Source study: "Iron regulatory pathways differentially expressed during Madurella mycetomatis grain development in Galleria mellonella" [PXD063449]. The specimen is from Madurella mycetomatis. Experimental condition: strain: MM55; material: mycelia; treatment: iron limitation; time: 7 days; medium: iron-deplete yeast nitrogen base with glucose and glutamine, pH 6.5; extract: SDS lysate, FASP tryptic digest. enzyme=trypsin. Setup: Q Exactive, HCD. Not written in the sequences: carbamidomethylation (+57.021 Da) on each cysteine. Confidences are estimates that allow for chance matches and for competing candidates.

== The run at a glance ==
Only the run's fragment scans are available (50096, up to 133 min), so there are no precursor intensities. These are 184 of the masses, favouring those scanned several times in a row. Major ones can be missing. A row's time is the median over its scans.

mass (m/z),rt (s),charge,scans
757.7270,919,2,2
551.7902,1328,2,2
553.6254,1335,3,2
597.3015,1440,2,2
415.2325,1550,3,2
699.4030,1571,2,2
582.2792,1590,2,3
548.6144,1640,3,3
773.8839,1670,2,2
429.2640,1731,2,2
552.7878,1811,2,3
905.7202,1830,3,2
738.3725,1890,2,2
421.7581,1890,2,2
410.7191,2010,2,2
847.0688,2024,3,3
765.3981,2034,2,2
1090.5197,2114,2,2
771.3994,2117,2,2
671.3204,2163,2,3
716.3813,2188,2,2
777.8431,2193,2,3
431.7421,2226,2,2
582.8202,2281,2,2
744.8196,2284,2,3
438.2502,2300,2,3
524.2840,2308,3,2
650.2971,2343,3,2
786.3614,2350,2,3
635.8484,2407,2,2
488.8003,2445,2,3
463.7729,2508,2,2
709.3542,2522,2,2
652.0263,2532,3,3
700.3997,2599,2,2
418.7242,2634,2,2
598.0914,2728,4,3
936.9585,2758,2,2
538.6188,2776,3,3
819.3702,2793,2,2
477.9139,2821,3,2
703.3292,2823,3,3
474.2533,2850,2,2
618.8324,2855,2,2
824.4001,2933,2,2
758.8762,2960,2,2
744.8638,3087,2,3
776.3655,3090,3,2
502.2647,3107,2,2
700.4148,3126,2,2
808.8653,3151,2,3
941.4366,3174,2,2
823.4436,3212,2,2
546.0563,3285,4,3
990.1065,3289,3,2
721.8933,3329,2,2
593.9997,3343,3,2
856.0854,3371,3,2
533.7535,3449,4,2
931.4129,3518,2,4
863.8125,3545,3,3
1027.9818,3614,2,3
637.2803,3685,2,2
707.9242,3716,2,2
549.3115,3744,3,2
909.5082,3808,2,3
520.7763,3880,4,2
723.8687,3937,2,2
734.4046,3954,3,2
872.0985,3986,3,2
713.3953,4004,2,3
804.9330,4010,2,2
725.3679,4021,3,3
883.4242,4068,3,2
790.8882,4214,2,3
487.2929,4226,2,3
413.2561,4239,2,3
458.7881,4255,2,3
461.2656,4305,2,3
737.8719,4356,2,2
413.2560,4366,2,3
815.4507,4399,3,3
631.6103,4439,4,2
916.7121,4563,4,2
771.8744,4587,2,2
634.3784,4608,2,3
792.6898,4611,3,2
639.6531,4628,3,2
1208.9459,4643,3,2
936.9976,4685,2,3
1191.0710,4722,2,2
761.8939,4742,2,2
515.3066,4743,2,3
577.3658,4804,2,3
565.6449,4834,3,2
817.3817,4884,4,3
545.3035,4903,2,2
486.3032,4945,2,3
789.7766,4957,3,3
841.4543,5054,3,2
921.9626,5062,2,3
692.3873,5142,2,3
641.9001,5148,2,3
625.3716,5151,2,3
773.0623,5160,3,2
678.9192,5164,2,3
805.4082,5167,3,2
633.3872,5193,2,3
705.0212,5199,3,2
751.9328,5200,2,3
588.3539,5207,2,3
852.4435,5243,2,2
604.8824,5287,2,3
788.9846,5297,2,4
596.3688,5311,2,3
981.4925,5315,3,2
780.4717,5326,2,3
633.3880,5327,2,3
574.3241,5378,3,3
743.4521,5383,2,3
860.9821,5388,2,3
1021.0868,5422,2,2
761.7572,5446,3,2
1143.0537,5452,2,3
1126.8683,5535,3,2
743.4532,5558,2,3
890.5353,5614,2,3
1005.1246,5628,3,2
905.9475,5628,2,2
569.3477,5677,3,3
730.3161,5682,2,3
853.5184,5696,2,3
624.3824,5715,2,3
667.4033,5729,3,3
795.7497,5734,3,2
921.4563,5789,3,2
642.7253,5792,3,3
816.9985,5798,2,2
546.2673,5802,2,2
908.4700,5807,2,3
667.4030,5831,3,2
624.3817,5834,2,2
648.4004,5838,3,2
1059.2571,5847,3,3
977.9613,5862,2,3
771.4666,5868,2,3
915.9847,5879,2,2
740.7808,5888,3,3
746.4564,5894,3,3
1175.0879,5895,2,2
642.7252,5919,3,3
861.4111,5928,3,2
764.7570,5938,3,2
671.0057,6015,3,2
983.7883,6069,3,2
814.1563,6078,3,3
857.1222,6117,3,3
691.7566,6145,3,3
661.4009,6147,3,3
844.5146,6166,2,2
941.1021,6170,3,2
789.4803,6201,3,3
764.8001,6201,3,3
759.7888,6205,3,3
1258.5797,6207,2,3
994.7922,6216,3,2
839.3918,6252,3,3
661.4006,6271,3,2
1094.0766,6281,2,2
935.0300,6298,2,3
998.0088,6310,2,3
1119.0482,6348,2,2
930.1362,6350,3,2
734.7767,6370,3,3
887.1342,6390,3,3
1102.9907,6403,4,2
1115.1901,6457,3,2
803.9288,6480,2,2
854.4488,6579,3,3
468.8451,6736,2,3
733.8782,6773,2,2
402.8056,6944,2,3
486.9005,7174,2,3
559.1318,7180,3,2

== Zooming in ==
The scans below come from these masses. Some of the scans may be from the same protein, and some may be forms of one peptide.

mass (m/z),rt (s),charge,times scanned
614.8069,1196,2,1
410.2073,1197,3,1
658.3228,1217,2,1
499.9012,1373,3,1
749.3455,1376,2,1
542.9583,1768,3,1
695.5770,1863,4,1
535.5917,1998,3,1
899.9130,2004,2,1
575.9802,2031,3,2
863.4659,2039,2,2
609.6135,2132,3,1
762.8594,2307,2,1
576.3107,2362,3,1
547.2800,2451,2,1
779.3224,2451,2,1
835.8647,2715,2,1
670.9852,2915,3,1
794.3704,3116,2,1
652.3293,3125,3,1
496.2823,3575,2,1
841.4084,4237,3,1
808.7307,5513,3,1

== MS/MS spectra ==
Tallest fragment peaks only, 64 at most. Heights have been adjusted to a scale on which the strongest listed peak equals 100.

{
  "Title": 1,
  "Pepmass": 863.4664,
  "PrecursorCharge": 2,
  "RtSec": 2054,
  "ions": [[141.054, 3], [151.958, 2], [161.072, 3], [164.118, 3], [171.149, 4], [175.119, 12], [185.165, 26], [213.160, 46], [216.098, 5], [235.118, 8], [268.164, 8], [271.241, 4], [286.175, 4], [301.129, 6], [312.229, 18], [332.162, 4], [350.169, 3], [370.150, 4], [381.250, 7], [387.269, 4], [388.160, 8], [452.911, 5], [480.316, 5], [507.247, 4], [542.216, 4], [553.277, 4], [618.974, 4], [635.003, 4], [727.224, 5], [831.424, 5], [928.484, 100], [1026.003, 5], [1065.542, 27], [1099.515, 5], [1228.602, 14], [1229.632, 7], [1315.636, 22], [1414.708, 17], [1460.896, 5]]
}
Assignment: VIVVSYHPSNNELVR
Assignment confidence: 0.99
Other contenders: none found
From: 40S ribosomal protein S8 (MMYC01_200759, A0A175WGV3)
Peak annotations: {"175.12": "y1", "185.17": "a2", "213.16": "b2", "235.12": "internal HP", "268.16": "internal VVS-H2O", "286.18": "internal VVS", "301.13": "internal YH", "312.23": "b3", "332.16": "internal VSY-H2O", "350.17": "internal VSY", "370.15": "internal SYH-H2O", "387.27": "y3", "388.16": "internal SYH", "480.32": "b5-H2O", "542.22": "internal PSNNE", "831.42": "y7", "928.48": "y8", "1065.54": "y9", "1228.60": "y10", "1315.64": "y11", "1414.71": "y12"}

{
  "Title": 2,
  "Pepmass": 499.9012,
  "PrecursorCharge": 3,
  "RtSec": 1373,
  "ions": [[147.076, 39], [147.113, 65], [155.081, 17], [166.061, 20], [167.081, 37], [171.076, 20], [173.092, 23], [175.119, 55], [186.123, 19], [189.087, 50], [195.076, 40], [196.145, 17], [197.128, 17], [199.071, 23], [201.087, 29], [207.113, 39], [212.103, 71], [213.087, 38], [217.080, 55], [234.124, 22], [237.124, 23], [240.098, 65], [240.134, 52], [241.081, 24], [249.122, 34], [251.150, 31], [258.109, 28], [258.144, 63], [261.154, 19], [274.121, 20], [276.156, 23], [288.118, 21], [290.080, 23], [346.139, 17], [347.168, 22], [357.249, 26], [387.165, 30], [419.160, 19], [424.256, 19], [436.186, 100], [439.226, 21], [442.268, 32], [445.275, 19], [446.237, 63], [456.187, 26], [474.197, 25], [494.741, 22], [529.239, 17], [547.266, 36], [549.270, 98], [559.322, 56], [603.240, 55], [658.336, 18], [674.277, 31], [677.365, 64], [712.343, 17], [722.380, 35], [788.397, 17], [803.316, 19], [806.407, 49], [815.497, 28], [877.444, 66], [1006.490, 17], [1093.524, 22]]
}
Assignment: QEFSEAEKLCEK
Assignment confidence: 0.99
Other contenders: none found
From: Mitochondrial import receptor subunit tom70 (MMYC01_202261, A0A175WA59)
Peak annotations: {"147.11": "y1", "173.09": "internal EA-CO", "189.09": "internal SE-CO", "199.07": "internal SE-H2O", "201.09": "internal EA", "217.08": "internal SE", "240.10": "b2-H2O", "241.08": "b2-NH3", "258.11": "b2", "258.14": "y2-H2O", "274.12": "internal LC", "276.16": "y2", "288.12": "internal SEA", "290.08": "internal CE", "387.17": "b3-H2O", "419.16": "y3-NH3", "436.19": "y3", "439.23": "y7++", "442.27": "internal AEKL", "474.20": "b4-H2O", "494.74": "y8-H2O++", "547.27": "y9++", "549.27": "y4", "603.24": "b5-H2O", "674.28": "b6-H2O", "677.37": "y5", "788.40": "y6-H2O", "803.32": "b7-H2O", "806.41": "y6", "877.44": "y7", "1006.49": "y8", "1093.52": "y9"}

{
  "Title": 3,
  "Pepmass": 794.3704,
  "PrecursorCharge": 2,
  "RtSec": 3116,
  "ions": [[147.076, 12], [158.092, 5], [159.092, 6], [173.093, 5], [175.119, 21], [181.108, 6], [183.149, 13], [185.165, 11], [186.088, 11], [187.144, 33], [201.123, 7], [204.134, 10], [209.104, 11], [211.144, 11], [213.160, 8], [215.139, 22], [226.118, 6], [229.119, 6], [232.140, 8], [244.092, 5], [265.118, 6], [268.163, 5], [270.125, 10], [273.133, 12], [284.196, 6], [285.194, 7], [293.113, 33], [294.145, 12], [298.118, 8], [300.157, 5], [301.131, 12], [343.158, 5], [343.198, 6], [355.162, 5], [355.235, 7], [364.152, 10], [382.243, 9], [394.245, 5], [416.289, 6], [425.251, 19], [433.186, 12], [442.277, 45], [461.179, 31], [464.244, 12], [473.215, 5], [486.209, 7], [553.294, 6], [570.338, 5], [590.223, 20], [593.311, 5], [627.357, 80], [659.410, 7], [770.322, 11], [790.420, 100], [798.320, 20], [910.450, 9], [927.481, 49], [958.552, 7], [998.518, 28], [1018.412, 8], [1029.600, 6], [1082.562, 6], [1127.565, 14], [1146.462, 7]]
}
Assignment: (pyro)-QWYEAHYGQPLGR
Assignment confidence: 0.99
Other contenders: none found
From: 40S ribosomal protein S8 (MMYC01_200759, A0A175WGV3)
Peak annotations: {"158.09": "y1-NH3", "159.09": "imm(W)", "175.12": "y1", "181.11": "internal AH-CO", "183.15": "internal PL-CO", "186.09": "internal GQ", "209.10": "internal AH", "211.14": "internal PL", "226.12": "internal QP", "232.14": "y2", "265.12": "internal YE-CO", "270.13": "a2", "273.13": "internal HY-CO", "293.11": "internal YE", "298.12": "b2", "301.13": "internal HY", "364.15": "internal YEA", "425.25": "y4-NH3", "433.19": "a3", "442.28": "y4", "461.18": "b3", "464.24": "y8++", "486.21": "internal HYGQ", "570.34": "y5", "590.22": "b4", "627.36": "y6", "770.32": "a6", "790.42": "y7", "798.32": "b6", "910.45": "y8-NH3", "927.48": "y8", "998.52": "y9", "1018.41": "b8", "1127.57": "y10", "1146.46": "b9"}
Further peaks fit a co-eluting peptide: TIVENAGLEGSVVIGK (2+), giving y2 204.13, b2 215.14, y4 416.29, y7 659.41, y10 958.55, y11 1029.60

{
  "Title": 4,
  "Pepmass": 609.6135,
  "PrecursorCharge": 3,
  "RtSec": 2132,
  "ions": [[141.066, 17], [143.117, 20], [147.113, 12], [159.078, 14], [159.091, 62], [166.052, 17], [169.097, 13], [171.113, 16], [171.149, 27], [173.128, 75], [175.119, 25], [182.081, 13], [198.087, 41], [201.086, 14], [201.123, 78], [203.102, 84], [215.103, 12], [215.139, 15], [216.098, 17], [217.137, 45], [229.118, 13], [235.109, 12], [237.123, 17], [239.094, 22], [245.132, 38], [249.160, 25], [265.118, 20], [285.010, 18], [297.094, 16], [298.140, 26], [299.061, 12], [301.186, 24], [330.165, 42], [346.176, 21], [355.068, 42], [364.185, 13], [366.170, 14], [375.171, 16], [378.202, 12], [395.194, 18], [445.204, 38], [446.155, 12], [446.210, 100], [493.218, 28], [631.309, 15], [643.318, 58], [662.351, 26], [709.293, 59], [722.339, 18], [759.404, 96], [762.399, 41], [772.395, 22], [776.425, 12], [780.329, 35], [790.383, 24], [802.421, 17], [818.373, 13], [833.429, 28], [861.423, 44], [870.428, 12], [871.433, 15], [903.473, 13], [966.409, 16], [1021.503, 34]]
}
Assignment: RLDSGNFAWASEGCTR
Assignment confidence: 0.90
Other contenders: none found
From: 40S ribosomal protein S8 (MMYC01_200759, A0A175WGV3)
Peak annotations: {"159.09": "imm(W)", "175.12": "y1", "493.22": "y4", "643.32": "b6", "709.29": "y6", "780.33": "y7", "790.38": "b7", "833.43": "a8", "861.42": "b8", "966.41": "y8"}

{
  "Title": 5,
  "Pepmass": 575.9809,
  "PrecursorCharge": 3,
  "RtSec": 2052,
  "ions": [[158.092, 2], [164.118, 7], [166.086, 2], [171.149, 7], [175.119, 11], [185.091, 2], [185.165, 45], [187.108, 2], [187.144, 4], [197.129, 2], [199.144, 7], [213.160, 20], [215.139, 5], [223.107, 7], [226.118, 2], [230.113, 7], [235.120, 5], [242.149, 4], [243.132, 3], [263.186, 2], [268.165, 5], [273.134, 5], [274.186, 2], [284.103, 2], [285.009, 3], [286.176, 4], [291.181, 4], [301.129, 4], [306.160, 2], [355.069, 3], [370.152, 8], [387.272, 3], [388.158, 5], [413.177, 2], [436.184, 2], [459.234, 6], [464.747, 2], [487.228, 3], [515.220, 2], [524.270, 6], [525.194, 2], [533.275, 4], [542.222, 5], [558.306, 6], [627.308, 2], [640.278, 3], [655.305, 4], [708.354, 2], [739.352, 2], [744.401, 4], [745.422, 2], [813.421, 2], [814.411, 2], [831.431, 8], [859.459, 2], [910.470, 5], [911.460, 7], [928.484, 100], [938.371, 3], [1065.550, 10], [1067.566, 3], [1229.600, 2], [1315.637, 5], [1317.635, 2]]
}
Same neutral mass as scan 1, in a different charge state and at about the same time. Shared peaks include scan 1's b2, y1, y3, y7, y8, y9 and y11.
Assignment: VIVVSYHPSNNELVR
Assignment confidence: 0.99
Other contenders: none found
From: 40S ribosomal protein S8 (MMYC01_200759, A0A175WGV3)
Peak annotations: {"158.09": "y1-NH3", "171.15": "internal VV-CO", "175.12": "y1", "185.09": "internal PS", "185.17": "a2", "187.11": "internal VS", "199.14": "internal VV", "213.16": "b2", "215.14": "internal EL-CO", "235.12": "internal HP", "243.13": "internal EL", "268.17": "internal VVS-H2O", "273.13": "internal YH-CO", "274.19": "y2", "286.18": "internal VVS", "301.13": "internal YH", "370.15": "internal SYH-H2O", "387.27": "y3", "388.16": "internal SYH", "413.18": "internal PSNN", "464.75": "y8++", "487.23": "internal VSYH", "524.27": "y9-H2O++", "533.28": "y9++", "542.22": "internal PSNNE", "655.31": "internal PSNNEL", "744.40": "y6", "813.42": "y7-H2O", "814.41": "y7-NH3", "831.43": "y7", "910.47": "y8-H2O", "911.46": "y8-NH3", "928.48": "y8", "1065.55": "y9", "1315.64": "y11"}

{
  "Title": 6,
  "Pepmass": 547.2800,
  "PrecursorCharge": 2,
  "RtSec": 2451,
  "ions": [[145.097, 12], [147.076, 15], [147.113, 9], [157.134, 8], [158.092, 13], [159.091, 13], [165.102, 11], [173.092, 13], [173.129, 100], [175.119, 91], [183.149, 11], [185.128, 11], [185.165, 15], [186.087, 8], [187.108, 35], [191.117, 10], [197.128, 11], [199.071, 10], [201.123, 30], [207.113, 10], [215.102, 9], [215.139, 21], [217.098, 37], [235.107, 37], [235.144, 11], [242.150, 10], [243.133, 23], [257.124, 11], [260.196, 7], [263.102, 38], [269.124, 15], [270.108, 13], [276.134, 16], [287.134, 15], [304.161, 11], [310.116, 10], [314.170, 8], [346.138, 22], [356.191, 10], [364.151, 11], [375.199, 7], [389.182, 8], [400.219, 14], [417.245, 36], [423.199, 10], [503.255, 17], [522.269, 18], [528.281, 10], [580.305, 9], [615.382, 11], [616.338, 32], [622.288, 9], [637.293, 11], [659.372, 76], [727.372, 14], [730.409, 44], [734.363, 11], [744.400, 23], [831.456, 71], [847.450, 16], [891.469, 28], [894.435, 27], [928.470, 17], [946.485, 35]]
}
Assignment: FDTAIELER
Assignment confidence: 0.99
Other contenders: none found
From: Mitochondrial import receptor subunit tom70 (MMYC01_202261, A0A175WA59)
Peak annotations: {"145.10": "internal TA-CO", "157.13": "internal AI-CO", "158.09": "y1-NH3", "173.09": "internal TA", "175.12": "y1", "185.13": "internal AI", "215.14": "internal IE-CO", "235.11": "a2", "243.13": "internal IE", "263.10": "b2", "287.13": "y2-NH3", "304.16": "y2", "314.17": "internal AIE", "346.14": "b3-H2O", "364.15": "b3", "400.22": "y3-NH3", "417.25": "y3", "528.28": "y4-H2O", "659.37": "y5", "730.41": "y6", "831.46": "y7", "928.47": "y8-H2O", "946.49": "y8"}

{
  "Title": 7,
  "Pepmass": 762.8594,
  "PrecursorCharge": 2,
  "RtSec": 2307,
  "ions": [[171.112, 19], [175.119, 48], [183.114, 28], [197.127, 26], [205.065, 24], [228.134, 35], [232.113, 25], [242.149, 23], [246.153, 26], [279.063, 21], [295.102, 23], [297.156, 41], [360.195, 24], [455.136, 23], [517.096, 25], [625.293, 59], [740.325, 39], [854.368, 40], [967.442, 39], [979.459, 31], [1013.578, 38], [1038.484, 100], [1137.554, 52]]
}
Assignment: GAVCVALNDYSEAR
Assignment confidence: 0.99
Other contenders: none found
From: Target of rapamycin complex subunit LST8 (MMYC01_202249, A0A175W9T3)
Peak annotations: {"171.11": "internal AV", "175.12": "y1", "228.13": "b3", "246.15": "y2", "625.29": "y5", "740.33": "y6", "854.37": "y7", "967.44": "y8", "1038.48": "y9", "1137.55": "y10"}

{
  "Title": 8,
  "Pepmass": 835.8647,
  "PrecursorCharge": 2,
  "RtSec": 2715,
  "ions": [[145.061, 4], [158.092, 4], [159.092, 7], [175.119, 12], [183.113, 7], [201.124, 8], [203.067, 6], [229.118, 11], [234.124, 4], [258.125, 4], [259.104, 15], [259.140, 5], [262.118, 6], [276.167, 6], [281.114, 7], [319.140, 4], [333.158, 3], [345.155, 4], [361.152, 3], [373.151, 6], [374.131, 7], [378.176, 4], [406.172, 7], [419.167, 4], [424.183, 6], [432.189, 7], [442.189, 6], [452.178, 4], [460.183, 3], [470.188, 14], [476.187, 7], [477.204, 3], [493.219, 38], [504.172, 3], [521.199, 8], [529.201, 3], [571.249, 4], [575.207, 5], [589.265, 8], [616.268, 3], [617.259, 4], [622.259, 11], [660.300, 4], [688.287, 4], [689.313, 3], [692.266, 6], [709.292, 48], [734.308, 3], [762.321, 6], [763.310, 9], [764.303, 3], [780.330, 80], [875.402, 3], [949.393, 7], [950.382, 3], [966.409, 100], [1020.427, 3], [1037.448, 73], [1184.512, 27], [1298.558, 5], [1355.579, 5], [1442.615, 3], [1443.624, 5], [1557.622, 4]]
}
Against scan 4, this peptide measures about 156.10 Da lighter. The peaks in common include scan 4's y1, y4, y6, y7 and y8.
Assignment: LDSGNFAWASEGCTR
Assignment confidence: 0.99
Other contenders: none found
From: 40S ribosomal protein S8 (MMYC01_200759, A0A175WGV3)
Peak annotations: {"145.06": "internal SG", "158.09": "y1-NH3", "159.09": "imm(W)", "175.12": "y1", "201.12": "a2", "203.07": "internal DS", "229.12": "b2", "234.12": "internal NF-CO", "258.13": "internal AW", "259.10": "internal SGN", "259.14": "y2-NH3", "262.12": "internal NF", "276.17": "y2", "319.14": "internal GNF", "333.16": "internal NFA", "345.16": "internal WAS", "374.13": "internal DSGN", "406.17": "internal SGNF", "419.17": "y3-NH3", "470.19": "b5-NH3", "493.22": "y4", "616.27": "b6-H2O", "617.26": "b6-NH3", "622.26": "y5", "688.29": "b7-NH3", "692.27": "y6-NH3", "709.29": "y6", "762.32": "y7-H2O", "763.31": "y7-NH3", "780.33": "y7", "966.41": "y8", "1020.43": "y9-NH3", "1037.45": "y9", "1184.51": "y10", "1298.56": "y11", "1355.58": "y12", "1442.62": "y13", "1443.62": "y13 isotope"}

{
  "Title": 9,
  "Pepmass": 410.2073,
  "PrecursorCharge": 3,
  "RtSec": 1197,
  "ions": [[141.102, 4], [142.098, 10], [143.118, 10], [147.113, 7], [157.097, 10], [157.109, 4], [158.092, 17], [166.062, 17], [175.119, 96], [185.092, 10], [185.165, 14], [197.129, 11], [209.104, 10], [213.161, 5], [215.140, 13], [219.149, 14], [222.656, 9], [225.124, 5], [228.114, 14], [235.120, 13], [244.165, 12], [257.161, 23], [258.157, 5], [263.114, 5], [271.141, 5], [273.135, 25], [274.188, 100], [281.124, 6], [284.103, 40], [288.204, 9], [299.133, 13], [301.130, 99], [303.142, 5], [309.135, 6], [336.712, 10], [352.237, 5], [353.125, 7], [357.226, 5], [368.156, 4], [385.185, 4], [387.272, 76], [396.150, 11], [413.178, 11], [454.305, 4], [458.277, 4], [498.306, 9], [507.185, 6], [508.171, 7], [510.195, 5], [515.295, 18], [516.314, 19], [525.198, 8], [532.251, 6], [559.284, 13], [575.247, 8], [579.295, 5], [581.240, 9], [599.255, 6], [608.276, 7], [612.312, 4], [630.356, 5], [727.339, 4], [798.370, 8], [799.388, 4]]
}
Compared with scan 5, this peptide measures about 497.32 Da lighter. Recurring here: that scan's y1, y2 and y3.
Assignment: YHPSNNELVR
Assignment confidence: 0.99
Other contenders: none found
From: 40S ribosomal protein S8 (MMYC01_200759, A0A175WGV3)
Peak annotations: {"157.10": "internal PS-CO", "157.11": "y1-H2O", "158.09": "y1-NH3", "175.12": "y1", "185.09": "internal PS", "185.17": "internal LV-CO", "213.16": "internal LV", "235.12": "internal HP", "257.16": "y2-NH3", "273.14": "a2", "274.19": "y2", "281.12": "internal PSN-H2O", "299.13": "internal PSN", "301.13": "b2", "387.27": "y3", "413.18": "internal PSNN", "498.31": "y4-H2O", "516.31": "y4", "599.26": "b5", "630.36": "y5"}

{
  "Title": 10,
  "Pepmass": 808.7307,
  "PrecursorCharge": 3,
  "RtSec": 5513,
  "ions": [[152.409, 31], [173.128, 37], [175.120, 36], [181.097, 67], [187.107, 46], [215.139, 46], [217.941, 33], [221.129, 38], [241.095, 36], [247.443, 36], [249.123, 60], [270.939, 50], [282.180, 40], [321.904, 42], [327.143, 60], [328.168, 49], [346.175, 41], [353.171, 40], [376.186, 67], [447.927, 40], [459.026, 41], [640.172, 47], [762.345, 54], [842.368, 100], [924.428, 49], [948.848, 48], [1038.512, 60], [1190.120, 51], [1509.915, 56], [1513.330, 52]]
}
Assignment: no peptide assigned

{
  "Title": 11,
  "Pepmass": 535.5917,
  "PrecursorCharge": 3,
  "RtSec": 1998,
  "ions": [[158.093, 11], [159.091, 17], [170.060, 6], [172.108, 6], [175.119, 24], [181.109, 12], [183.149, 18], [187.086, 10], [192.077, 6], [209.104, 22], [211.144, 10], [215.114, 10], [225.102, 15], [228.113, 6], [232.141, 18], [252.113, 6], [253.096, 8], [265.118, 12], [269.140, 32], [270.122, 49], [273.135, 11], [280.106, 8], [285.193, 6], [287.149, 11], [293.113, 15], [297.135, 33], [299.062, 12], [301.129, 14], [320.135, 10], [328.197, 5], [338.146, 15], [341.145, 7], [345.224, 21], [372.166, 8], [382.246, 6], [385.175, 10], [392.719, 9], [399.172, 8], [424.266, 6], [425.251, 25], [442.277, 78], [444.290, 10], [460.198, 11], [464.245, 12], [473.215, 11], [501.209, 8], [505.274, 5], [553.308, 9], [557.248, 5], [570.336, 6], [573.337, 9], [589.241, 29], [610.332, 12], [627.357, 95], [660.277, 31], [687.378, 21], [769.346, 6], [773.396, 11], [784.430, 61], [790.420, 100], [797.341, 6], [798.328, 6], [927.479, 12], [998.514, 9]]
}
Relative to scan 3, this peptide measures about 17.03 Da heavier. Shared peaks include that scan's y2, y4, y5, y6, y7, y8, y8++ and y9.
Assignment: QWYEAHYGQPLGR
Assignment confidence: 0.99
Other contenders: none found
From: 40S ribosomal protein S8 (MMYC01_200759, A0A175WGV3)
Peak annotations: {"158.09": "y1-NH3", "159.09": "imm(W)", "175.12": "y1", "181.11": "internal AH-CO", "183.15": "internal PL-CO", "209.10": "internal AH", "211.14": "internal PL", "215.11": "y2-NH3", "232.14": "y2", "265.12": "internal YE-CO", "273.14": "internal HY-CO", "287.15": "a2", "293.11": "internal YE", "297.14": "b2-H2O", "301.13": "internal HY", "320.14": "internal EAH-H2O", "328.20": "y3-NH3", "338.15": "internal EAH", "345.22": "y3", "372.17": "internal AHY", "399.17": "b6-H2O++", "424.27": "y4-H2O", "425.25": "y4-NH3", "442.28": "y4", "460.20": "b3-H2O", "464.25": "y8++", "501.21": "internal YEAH", "553.31": "y5-NH3", "570.34": "y5", "589.24": "b4-H2O", "610.33": "y6-NH3", "627.36": "y6", "660.28": "b5-H2O", "773.40": "y7-NH3", "790.42": "y7", "797.34": "b6-H2O", "798.33": "b6-NH3", "927.48": "y8", "998.51": "y9"}
Further peaks fit a co-eluting peptide: SSLPNEVLGR (2+), giving y4 444.29, y5 573.34, y6 687.38, y7 784.43

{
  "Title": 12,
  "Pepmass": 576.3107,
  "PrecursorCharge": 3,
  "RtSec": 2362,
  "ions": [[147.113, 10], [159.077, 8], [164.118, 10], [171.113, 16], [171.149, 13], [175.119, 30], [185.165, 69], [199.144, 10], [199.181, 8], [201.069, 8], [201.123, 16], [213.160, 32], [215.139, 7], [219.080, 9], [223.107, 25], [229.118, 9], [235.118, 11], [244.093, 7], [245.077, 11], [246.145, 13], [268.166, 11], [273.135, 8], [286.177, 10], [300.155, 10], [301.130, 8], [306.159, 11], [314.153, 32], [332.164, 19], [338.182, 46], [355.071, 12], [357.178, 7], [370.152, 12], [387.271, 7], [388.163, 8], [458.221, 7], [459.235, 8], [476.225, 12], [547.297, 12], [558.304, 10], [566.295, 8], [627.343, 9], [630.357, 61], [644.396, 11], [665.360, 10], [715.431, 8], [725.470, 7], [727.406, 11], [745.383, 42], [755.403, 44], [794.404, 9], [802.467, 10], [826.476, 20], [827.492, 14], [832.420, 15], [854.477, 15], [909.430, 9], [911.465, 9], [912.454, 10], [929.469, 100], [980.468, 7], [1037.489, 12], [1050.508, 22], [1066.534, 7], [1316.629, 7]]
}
Relative to scan 5, this peptide measures about 0.99 Da heavier. Recurring here: that scan's b2, y1 and y3. Shifted by that mass: that scan's y6 to 745.38, y7 to 832.42, y8 to 929.47, y9 to 1066.53, y11 to 1316.63.
Assignment: VIVVSYHPSN(deam)NELVR
Assignment confidence: 0.98
Other contenders: none found
From: 40S ribosomal protein S8 (MMYC01_200759, A0A175WGV3)
Peak annotations: {"175.12": "y1", "185.17": "a2", "213.16": "b2", "268.17": "internal VVS-H2O", "286.18": "internal VVS", "357.18": "internal NEL", "370.15": "internal SYH-H2O", "387.27": "y3", "388.16": "internal SYH", "630.36": "y5", "745.38": "y6", "832.42": "y7", "911.47": "y8-H2O", "929.47": "y8", "1066.53": "y9", "1316.63": "y11"}

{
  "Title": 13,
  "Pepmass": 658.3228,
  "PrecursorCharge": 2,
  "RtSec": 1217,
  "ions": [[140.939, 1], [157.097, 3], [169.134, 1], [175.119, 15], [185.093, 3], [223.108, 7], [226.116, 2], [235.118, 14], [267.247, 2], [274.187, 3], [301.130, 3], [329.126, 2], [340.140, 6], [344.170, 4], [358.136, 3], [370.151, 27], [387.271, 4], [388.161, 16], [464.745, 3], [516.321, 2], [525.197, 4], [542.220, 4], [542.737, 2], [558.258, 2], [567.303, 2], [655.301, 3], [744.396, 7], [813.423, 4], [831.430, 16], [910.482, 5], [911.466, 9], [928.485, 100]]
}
Against scan 9, the neutral mass is about 87.03 Da heavier. Shared peaks include scan 9's y1, y2 and y3. Moved by the same mass: scan 9's b2 to 388.16 (b3 here).
Assignment: SYHPSNNELVR
Assignment confidence: 0.99
Other contenders: none found
From: 40S ribosomal protein S8 (MMYC01_200759, A0A175WGV3)
Peak annotations: {"157.10": "internal PS-CO", "175.12": "y1", "185.09": "internal PS", "223.11": "a2", "235.12": "internal HP", "274.19": "y2", "301.13": "internal YH", "358.14": "internal NNE", "370.15": "b3-H2O", "387.27": "y3", "388.16": "b3", "464.75": "y8++", "542.22": "internal PSNNE", "655.30": "internal PSNNEL", "744.40": "y6", "813.42": "y7-H2O", "831.43": "y7", "910.48": "y8-H2O", "911.47": "y8-NH3", "928.49": "y8"}

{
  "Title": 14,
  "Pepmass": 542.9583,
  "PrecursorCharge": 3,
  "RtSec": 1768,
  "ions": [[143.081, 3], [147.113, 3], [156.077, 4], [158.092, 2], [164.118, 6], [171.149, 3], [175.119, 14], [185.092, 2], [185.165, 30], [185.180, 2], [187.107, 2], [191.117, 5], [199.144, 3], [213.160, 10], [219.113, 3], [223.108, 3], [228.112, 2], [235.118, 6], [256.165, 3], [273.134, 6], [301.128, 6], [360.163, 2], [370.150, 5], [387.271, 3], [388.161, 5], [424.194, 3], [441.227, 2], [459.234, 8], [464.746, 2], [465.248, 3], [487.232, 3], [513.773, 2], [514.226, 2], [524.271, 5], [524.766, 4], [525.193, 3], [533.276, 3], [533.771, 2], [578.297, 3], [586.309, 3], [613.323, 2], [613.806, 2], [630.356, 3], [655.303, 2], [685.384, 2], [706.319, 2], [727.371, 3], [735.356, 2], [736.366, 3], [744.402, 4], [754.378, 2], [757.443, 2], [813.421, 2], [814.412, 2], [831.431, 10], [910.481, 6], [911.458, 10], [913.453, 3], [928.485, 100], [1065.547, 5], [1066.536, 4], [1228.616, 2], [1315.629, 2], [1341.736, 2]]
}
Against scan 1, the neutral mass is about 99.07 Da lighter. Recurring here: that scan's y1, y3, y7, y8, y9, y10 and y11. Shifted by that mass: scan 1's b3 to 213.16 (b2 here).
Assignment: IVVSYHPSNNELVR
Assignment confidence: 0.99
Other contenders: none found
From: 40S ribosomal protein S8 (MMYC01_200759, A0A175WGV3)
Peak annotations: {"158.09": "y1-NH3", "171.15": "internal VV-CO", "175.12": "y1", "185.09": "internal PS", "185.17": "a2", "187.11": "internal VS", "199.14": "internal VV", "213.16": "b2", "235.12": "internal HP", "273.13": "internal YH-CO", "301.13": "internal YH", "370.15": "internal SYH-H2O", "387.27": "y3", "388.16": "internal SYH", "464.75": "y8++", "487.23": "internal VSYH", "524.27": "y9-H2O++", "524.77": "y9-NH3++", "533.28": "y9++", "630.36": "y5", "655.30": "internal PSNNEL", "727.37": "y6-NH3", "744.40": "y6", "813.42": "y7-H2O", "814.41": "y7-NH3", "831.43": "y7", "910.48": "y8-H2O", "911.46": "y8-NH3", "928.49": "y8", "1065.55": "y9", "1228.62": "y10", "1315.63": "y11"}

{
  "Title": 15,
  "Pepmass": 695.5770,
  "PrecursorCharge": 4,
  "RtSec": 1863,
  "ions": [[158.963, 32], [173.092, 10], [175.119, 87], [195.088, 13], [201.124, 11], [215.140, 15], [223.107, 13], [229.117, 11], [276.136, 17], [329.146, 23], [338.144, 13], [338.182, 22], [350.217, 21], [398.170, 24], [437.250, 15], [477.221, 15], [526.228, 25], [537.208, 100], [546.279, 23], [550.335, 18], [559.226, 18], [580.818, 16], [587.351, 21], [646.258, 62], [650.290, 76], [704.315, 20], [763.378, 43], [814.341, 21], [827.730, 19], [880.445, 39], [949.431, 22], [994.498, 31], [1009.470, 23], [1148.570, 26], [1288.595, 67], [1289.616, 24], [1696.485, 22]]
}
Assignment: SYNHGSPANDVVIHPNQGEIISCDR
Assignment confidence: 0.90
Other contenders: none found
From: Target of rapamycin complex subunit LST8 (MMYC01_202249, A0A175W9T3)
Peak annotations: {"175.12": "y1", "195.09": "internal HG", "201.12": "internal IS", "223.11": "a2", "329.15": "internal NDV", "350.22": "internal VIH", "398.17": "internal PAND", "477.22": "internal HPNQ", "526.23": "internal PNQGE", "537.21": "y4", "559.23": "b5", "646.26": "b6", "650.29": "y5", "763.38": "y6", "814.34": "b8", "1288.60": "y11"}

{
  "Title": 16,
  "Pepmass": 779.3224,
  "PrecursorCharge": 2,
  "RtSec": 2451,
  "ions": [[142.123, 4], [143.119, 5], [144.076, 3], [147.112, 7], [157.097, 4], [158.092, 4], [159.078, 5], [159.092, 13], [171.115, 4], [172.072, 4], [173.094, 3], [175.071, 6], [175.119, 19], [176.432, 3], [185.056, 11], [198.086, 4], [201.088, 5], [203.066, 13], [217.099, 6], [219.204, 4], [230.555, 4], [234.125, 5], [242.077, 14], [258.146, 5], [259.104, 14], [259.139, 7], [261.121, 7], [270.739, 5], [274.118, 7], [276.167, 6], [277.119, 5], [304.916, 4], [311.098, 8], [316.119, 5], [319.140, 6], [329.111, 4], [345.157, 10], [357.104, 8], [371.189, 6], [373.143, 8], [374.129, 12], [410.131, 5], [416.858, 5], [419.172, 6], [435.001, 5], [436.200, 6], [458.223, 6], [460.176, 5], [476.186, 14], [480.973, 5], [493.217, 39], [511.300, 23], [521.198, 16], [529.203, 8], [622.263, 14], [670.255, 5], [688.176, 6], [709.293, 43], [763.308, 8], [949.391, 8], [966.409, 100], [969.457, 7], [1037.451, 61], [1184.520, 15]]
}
Relative to scan 8, the neutral mass is about 113.08 Da lighter. The peaks in common include that scan's y1, y2, y4, y5, y6, y8, y9 and y10.
Assignment: DSGNFAWASEGCTR
Assignment confidence: 0.99
Other contenders: none found
From: 40S ribosomal protein S8 (MMYC01_200759, A0A175WGV3)
Peak annotations: {"144.08": "internal GN-CO", "158.09": "y1-NH3", "159.08": "internal AS", "159.09": "imm(W)", "172.07": "internal GN", "175.07": "a2", "175.12": "y1", "185.06": "b2-H2O", "203.07": "b2", "242.08": "b3-H2O", "259.10": "internal SGN", "259.14": "y2-NH3", "276.17": "y2", "319.14": "internal GNF", "345.16": "internal WAS", "357.10": "b4-NH3", "374.13": "b4", "419.17": "y3-NH3", "436.20": "y3", "476.19": "y4-NH3", "493.22": "y4", "521.20": "b5", "622.26": "y5", "709.29": "y6", "763.31": "y7-NH3", "949.39": "y8-NH3", "966.41": "y8", "1037.45": "y9", "1184.52": "y10"}

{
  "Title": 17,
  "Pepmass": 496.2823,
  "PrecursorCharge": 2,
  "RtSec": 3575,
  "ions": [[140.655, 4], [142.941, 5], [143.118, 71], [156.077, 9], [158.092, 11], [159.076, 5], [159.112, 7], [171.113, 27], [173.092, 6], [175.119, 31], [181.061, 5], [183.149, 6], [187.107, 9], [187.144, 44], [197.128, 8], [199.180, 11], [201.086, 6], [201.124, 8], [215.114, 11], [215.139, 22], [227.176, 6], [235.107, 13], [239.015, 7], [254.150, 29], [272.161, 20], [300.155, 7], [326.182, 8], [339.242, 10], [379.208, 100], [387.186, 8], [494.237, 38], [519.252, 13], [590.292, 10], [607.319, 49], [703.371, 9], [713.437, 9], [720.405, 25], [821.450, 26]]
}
Assignment: GITLIDFGR
Assignment confidence: 0.99
Other contenders: none found
From: Checkpoint serine/threonine-protein kinase BUB1 (MMYC01_204194, A0A175W3R3)
Peak annotations: {"143.12": "a2", "158.09": "y1-NH3", "171.11": "b2", "175.12": "y1", "187.14": "internal IT-CO", "197.13": "internal IT-H2O", "199.18": "internal LI-CO", "215.11": "y2-NH3", "215.14": "internal IT", "227.18": "internal LI", "254.15": "b3-H2O", "272.16": "b3", "379.21": "y3", "494.24": "y4", "590.29": "y5-NH3", "607.32": "y5", "703.37": "y6-NH3", "720.41": "y6", "821.45": "y7"}

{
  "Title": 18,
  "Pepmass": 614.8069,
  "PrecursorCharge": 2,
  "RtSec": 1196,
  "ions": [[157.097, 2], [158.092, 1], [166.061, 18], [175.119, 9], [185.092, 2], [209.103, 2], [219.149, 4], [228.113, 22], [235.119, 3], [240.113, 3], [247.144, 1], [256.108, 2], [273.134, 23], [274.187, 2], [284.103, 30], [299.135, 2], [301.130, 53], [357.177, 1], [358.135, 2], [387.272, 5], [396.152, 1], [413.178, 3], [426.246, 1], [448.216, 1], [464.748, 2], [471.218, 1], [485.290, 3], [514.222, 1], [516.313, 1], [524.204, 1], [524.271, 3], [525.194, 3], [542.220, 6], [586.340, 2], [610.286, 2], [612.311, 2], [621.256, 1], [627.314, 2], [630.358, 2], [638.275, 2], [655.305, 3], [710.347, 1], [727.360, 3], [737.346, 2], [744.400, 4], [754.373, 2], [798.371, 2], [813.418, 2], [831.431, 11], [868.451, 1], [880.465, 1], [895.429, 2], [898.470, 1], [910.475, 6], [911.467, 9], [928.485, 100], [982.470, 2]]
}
The same neutral mass as scan 9, in a different charge state and at about the same time. Recurring here: that scan's b2, y1, y2, y3, y4 and y5.
Assignment: YHPSNNELVR
Assignment confidence: 0.99
Other contenders: none found
From: 40S ribosomal protein S8 (MMYC01_200759, A0A175WGV3)
Peak annotations: {"157.10": "internal PS-CO", "158.09": "y1-NH3", "175.12": "y1", "185.09": "internal PS", "235.12": "internal HP", "273.13": "a2", "274.19": "y2", "299.14": "internal PSN", "301.13": "b2", "357.18": "internal NEL", "358.14": "internal NNE", "387.27": "y3", "413.18": "internal PSNN", "464.75": "y8++", "471.22": "internal NNEL", "516.31": "y4", "524.27": "y9-H2O++", "542.22": "internal PSNNE", "630.36": "y5", "655.31": "internal PSNNEL", "744.40": "y6", "813.42": "y7-H2O", "831.43": "y7", "910.48": "y8-H2O", "911.47": "y8-NH3", "928.49": "y8"}

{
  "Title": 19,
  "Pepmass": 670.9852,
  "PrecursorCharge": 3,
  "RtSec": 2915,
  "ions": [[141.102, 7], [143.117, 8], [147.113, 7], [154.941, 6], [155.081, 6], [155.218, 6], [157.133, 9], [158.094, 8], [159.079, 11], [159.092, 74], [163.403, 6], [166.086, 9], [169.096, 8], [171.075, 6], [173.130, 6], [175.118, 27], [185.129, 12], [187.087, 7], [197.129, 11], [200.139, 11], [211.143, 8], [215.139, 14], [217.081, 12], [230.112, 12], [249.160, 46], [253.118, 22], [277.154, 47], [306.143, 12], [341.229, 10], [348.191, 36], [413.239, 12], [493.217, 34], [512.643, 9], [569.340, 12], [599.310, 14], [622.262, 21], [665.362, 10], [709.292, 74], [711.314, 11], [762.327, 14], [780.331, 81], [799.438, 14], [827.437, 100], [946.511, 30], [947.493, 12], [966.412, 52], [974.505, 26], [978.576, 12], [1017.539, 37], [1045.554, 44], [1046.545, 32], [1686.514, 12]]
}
Relative to scan 4, this peptide measures about 184.12 Da heavier. The peaks in common include scan 4's y1, y4, y6, y7 and y8. Moved by the same mass: scan 4's b6 to 827.44 (b8 here), b7 to 974.51 (b9 here), b8 to 1045.55 (b10 here).
Assignment: ALRLDSGNFAWASEGCTR
Assignment confidence: 0.99
Other contenders: none found
From: 40S ribosomal protein S8 (MMYC01_200759, A0A175WGV3)
Peak annotations: {"157.13": "a2", "158.09": "y1-NH3", "159.09": "imm(W)", "175.12": "y1", "185.13": "b2", "217.08": "internal SE", "341.23": "b3", "348.19": "b7-H2O++", "493.22": "y4", "569.34": "b5", "622.26": "y5", "709.29": "y6", "762.33": "y7-H2O", "780.33": "y7", "799.44": "a8", "827.44": "b8", "946.51": "a9", "966.41": "y8", "974.51": "b9", "1045.55": "b10"}

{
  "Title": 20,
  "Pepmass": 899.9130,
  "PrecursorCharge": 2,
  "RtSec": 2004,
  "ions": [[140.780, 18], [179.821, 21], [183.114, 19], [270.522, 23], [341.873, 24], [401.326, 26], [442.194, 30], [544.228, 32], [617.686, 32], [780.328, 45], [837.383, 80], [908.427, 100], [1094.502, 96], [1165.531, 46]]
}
Compared with scan 8, the neutral mass is about 128.10 Da heavier. Shifted by that mass: that scan's y6 to 837.38 (y7 here), y7 to 908.43 (y8 here), y8 to 1094.50 (y9 here), y9 to 1165.53 (y10 here).
Assignment: LDSGNFAWASEGCTRK
Assignment confidence: 0.90
Other contenders: none found
From: 40S ribosomal protein S8 (MMYC01_200759, A0A175WGV3)
Peak annotations: {"837.38": "y7", "908.43": "y8", "1094.50": "y9", "1165.53": "y10"}

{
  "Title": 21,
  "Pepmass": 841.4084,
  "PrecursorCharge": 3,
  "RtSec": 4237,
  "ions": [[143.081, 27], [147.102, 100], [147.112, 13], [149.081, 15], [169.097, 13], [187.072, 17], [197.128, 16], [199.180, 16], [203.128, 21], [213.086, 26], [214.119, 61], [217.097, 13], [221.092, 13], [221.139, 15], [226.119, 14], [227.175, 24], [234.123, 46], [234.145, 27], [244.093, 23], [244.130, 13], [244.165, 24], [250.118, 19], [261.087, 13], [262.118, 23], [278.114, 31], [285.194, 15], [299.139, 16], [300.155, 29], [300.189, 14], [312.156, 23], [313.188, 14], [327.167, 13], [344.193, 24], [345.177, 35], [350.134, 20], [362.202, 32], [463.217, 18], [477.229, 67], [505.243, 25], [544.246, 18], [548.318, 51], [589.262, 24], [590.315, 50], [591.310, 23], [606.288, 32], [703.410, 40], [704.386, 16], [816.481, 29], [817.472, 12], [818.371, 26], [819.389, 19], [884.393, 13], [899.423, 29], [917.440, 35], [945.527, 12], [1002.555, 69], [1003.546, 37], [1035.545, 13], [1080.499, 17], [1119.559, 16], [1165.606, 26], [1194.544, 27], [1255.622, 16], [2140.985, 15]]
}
Assignment: NFDKTPDVYNYYGELLLDQSK
Assignment confidence: 0.99
Other contenders: none found
From: Mitochondrial import receptor subunit tom70 (MMYC01_202261, A0A175WA59)
Peak annotations: {"147.11": "y1", "187.07": "internal GE", "199.18": "internal LL-CO", "213.09": "internal PD", "221.09": "internal YG", "227.18": "internal LL", "234.12": "a2", "234.15": "y2", "244.09": "internal DQ", "244.13": "internal DK", "250.12": "internal YN-CO", "262.12": "b2", "278.11": "internal YN", "300.16": "internal GEL", "312.16": "internal PDV", "344.19": "y3-H2O", "345.18": "y3-NH3", "350.13": "internal YGE", "362.20": "y3", "463.22": "internal YGEL", "477.23": "y4", "505.24": "b4", "589.26": "b5-NH3", "590.32": "y5", "606.29": "b5", "703.41": "y6", "816.48": "y7", "818.37": "b7", "899.42": "b8-H2O", "917.44": "b8", "945.53": "y8", "1002.56": "y9", "1080.50": "b9", "1165.61": "y10", "1194.54": "b10"}

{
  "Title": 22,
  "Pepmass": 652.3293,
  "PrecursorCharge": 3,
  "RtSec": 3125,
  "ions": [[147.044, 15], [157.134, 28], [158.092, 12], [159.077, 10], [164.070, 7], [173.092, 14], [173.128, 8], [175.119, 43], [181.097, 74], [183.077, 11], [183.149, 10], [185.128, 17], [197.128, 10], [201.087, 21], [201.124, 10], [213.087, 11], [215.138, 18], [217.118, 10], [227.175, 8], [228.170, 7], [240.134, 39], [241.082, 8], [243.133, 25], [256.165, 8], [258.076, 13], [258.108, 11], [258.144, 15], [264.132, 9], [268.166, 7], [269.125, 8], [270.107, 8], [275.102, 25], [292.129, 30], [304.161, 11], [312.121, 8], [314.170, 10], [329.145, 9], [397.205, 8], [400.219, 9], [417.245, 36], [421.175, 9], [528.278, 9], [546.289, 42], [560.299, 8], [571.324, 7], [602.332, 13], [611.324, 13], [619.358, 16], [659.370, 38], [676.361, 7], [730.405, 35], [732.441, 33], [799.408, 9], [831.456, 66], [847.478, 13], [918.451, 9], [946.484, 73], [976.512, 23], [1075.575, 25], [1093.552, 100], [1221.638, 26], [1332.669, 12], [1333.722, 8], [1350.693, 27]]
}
Against scan 6, the neutral mass is about 861.42 Da heavier. Shared peaks include scan 6's y1, y2, y3, y5, y6, y7 and y8.
Assignment: YQEAIEKFDTAIELER
Assignment confidence: 0.99
Other contenders: none found
From: Mitochondrial import receptor subunit tom70 (MMYC01_202261, A0A175WA59)
Peak annotations: {"157.13": "internal AI-CO", "158.09": "y1-NH3", "173.09": "internal TA", "175.12": "y1", "183.08": "internal EA-H2O", "185.13": "internal AI", "201.09": "internal EA", "215.14": "internal IE-CO", "240.13": "internal EK-H2O", "243.13": "internal IE", "258.11": "internal QE", "258.14": "internal EK", "264.13": "a2", "275.10": "b2-NH3", "292.13": "b2", "304.16": "y2", "314.17": "internal EAI", "329.15": "internal QEA", "400.22": "y3-NH3", "417.25": "y3", "421.18": "b3", "528.28": "y4-H2O", "546.29": "y4", "611.32": "y10++", "659.37": "y5", "730.41": "y6", "831.46": "y7", "946.48": "y8", "1093.55": "y9", "1221.64": "y10", "1332.67": "y11-H2O", "1350.69": "y11"}

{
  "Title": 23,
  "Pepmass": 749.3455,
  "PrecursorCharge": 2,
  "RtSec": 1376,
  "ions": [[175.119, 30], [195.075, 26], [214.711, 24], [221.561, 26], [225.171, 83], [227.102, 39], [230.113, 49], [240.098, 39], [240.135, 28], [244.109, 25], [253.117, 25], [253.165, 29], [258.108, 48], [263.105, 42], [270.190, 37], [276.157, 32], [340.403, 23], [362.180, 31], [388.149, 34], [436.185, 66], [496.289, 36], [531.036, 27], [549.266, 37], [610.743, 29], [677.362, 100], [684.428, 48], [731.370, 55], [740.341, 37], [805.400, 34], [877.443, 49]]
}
The same neutral mass as scan 2, in a different charge state and at about the same time. Recurring here: that scan's b2, y2, y3, y4, y5 and y7.
Assignment: QEFSEAEKLCEK
Assignment confidence: 0.99
Other contenders: none found
From: Mitochondrial import receptor subunit tom70 (MMYC01_202261, A0A175WA59)
Peak annotations: {"230.11": "a2", "240.10": "b2-H2O", "258.11": "b2", "276.16": "y2", "388.15": "b3-NH3", "436.19": "y3", "549.27": "y4", "677.36": "y5", "740.34": "parent-H2O++", "877.44": "y7"}

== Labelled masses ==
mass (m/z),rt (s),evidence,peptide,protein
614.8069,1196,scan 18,YHPSNNELVR,40S ribosomal protein S8 (A0A175WGV3)
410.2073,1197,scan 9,YHPSNNELVR,40S ribosomal protein S8 (A0A175WGV3)
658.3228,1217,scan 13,SYHPSNNELVR,40S ribosomal protein S8 (A0A175WGV3)
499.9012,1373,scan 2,QEFSEAEKLCEK,Mitochondrial import receptor subunit tom70 (A0A175WA59)
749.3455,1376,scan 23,QEFSEAEKLCEK,Mitochondrial import receptor subunit tom70 (A0A175WA59)
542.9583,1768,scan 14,IVVSYHPSNNELVR,40S ribosomal protein S8 (A0A175WGV3)
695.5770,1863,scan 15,SYNHGSPANDVVIHPNQGEIISCDR,Target of rapamycin complex subunit LST8 (A0A175W9T3)
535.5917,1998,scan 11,QWYEAHYGQPLGR,40S ribosomal protein S8 (A0A175WGV3)
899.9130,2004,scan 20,LDSGNFAWASEGCTRK,40S ribosomal protein S8 (A0A175WGV3)
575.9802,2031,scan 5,VIVVSYHPSNNELVR,40S ribosomal protein S8 (A0A175WGV3)
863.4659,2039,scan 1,VIVVSYHPSNNELVR,40S ribosomal protein S8 (A0A175WGV3)
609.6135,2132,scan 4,RLDSGNFAWASEGCTR,40S ribosomal protein S8 (A0A175WGV3)
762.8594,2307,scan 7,GAVCVALNDYSEAR,Target of rapamycin complex subunit LST8 (A0A175W9T3)
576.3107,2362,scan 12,VIVVSYHPSN(deam)NELVR,40S ribosomal protein S8 (A0A175WGV3)
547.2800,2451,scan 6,FDTAIELER,Mitochondrial import receptor subunit tom70 (A0A175WA59)
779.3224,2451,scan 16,DSGNFAWASEGCTR,40S ribosomal protein S8 (A0A175WGV3)
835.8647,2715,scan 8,LDSGNFAWASEGCTR,40S ribosomal protein S8 (A0A175WGV3)
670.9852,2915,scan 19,ALRLDSGNFAWASEGCTR,40S ribosomal protein S8 (A0A175WGV3)
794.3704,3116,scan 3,(pyro)-QWYEAHYGQPLGR,40S ribosomal protein S8 (A0A175WGV3)
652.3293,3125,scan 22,YQEAIEKFDTAIELER,Mitochondrial import receptor subunit tom70 (A0A175WA59)
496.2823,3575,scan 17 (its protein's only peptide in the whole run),GITLIDFGR,Checkpoint serine/threonine-protein kinase BUB1 (A0A175W3R3) (rests on one peptide)
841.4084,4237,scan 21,NFDKTPDVYNYYGELLLDQSK,Mitochondrial import receptor subunit tom70 (A0A175WA59)
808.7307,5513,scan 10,unassigned,-

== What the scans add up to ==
- Scans 1, 3, 4, 5, 8, 9, 11, 12, 13, 14, 16, 18, 19 and 20: 10 peptides of 40S ribosomal protein S8 (MMYC01_200759, A0A175WGV3). These scans cover residues 46-64, 67-81 and 100-112 of its 191 residues.
- Scans 2, 6, 21, 22 and 23: 4 peptides of Mitochondrial import receptor subunit tom70 (MMYC01_202261, A0A175WA59). These scans cover residues 503-539 and 563-574 of its 659 residues.
- Scans 7 and 15: 2 peptides of Target of rapamycin complex subunit LST8 (MMYC01_202249, A0A175W9T3). These scans cover residues 112-136 and 305-318 of its 318 residues.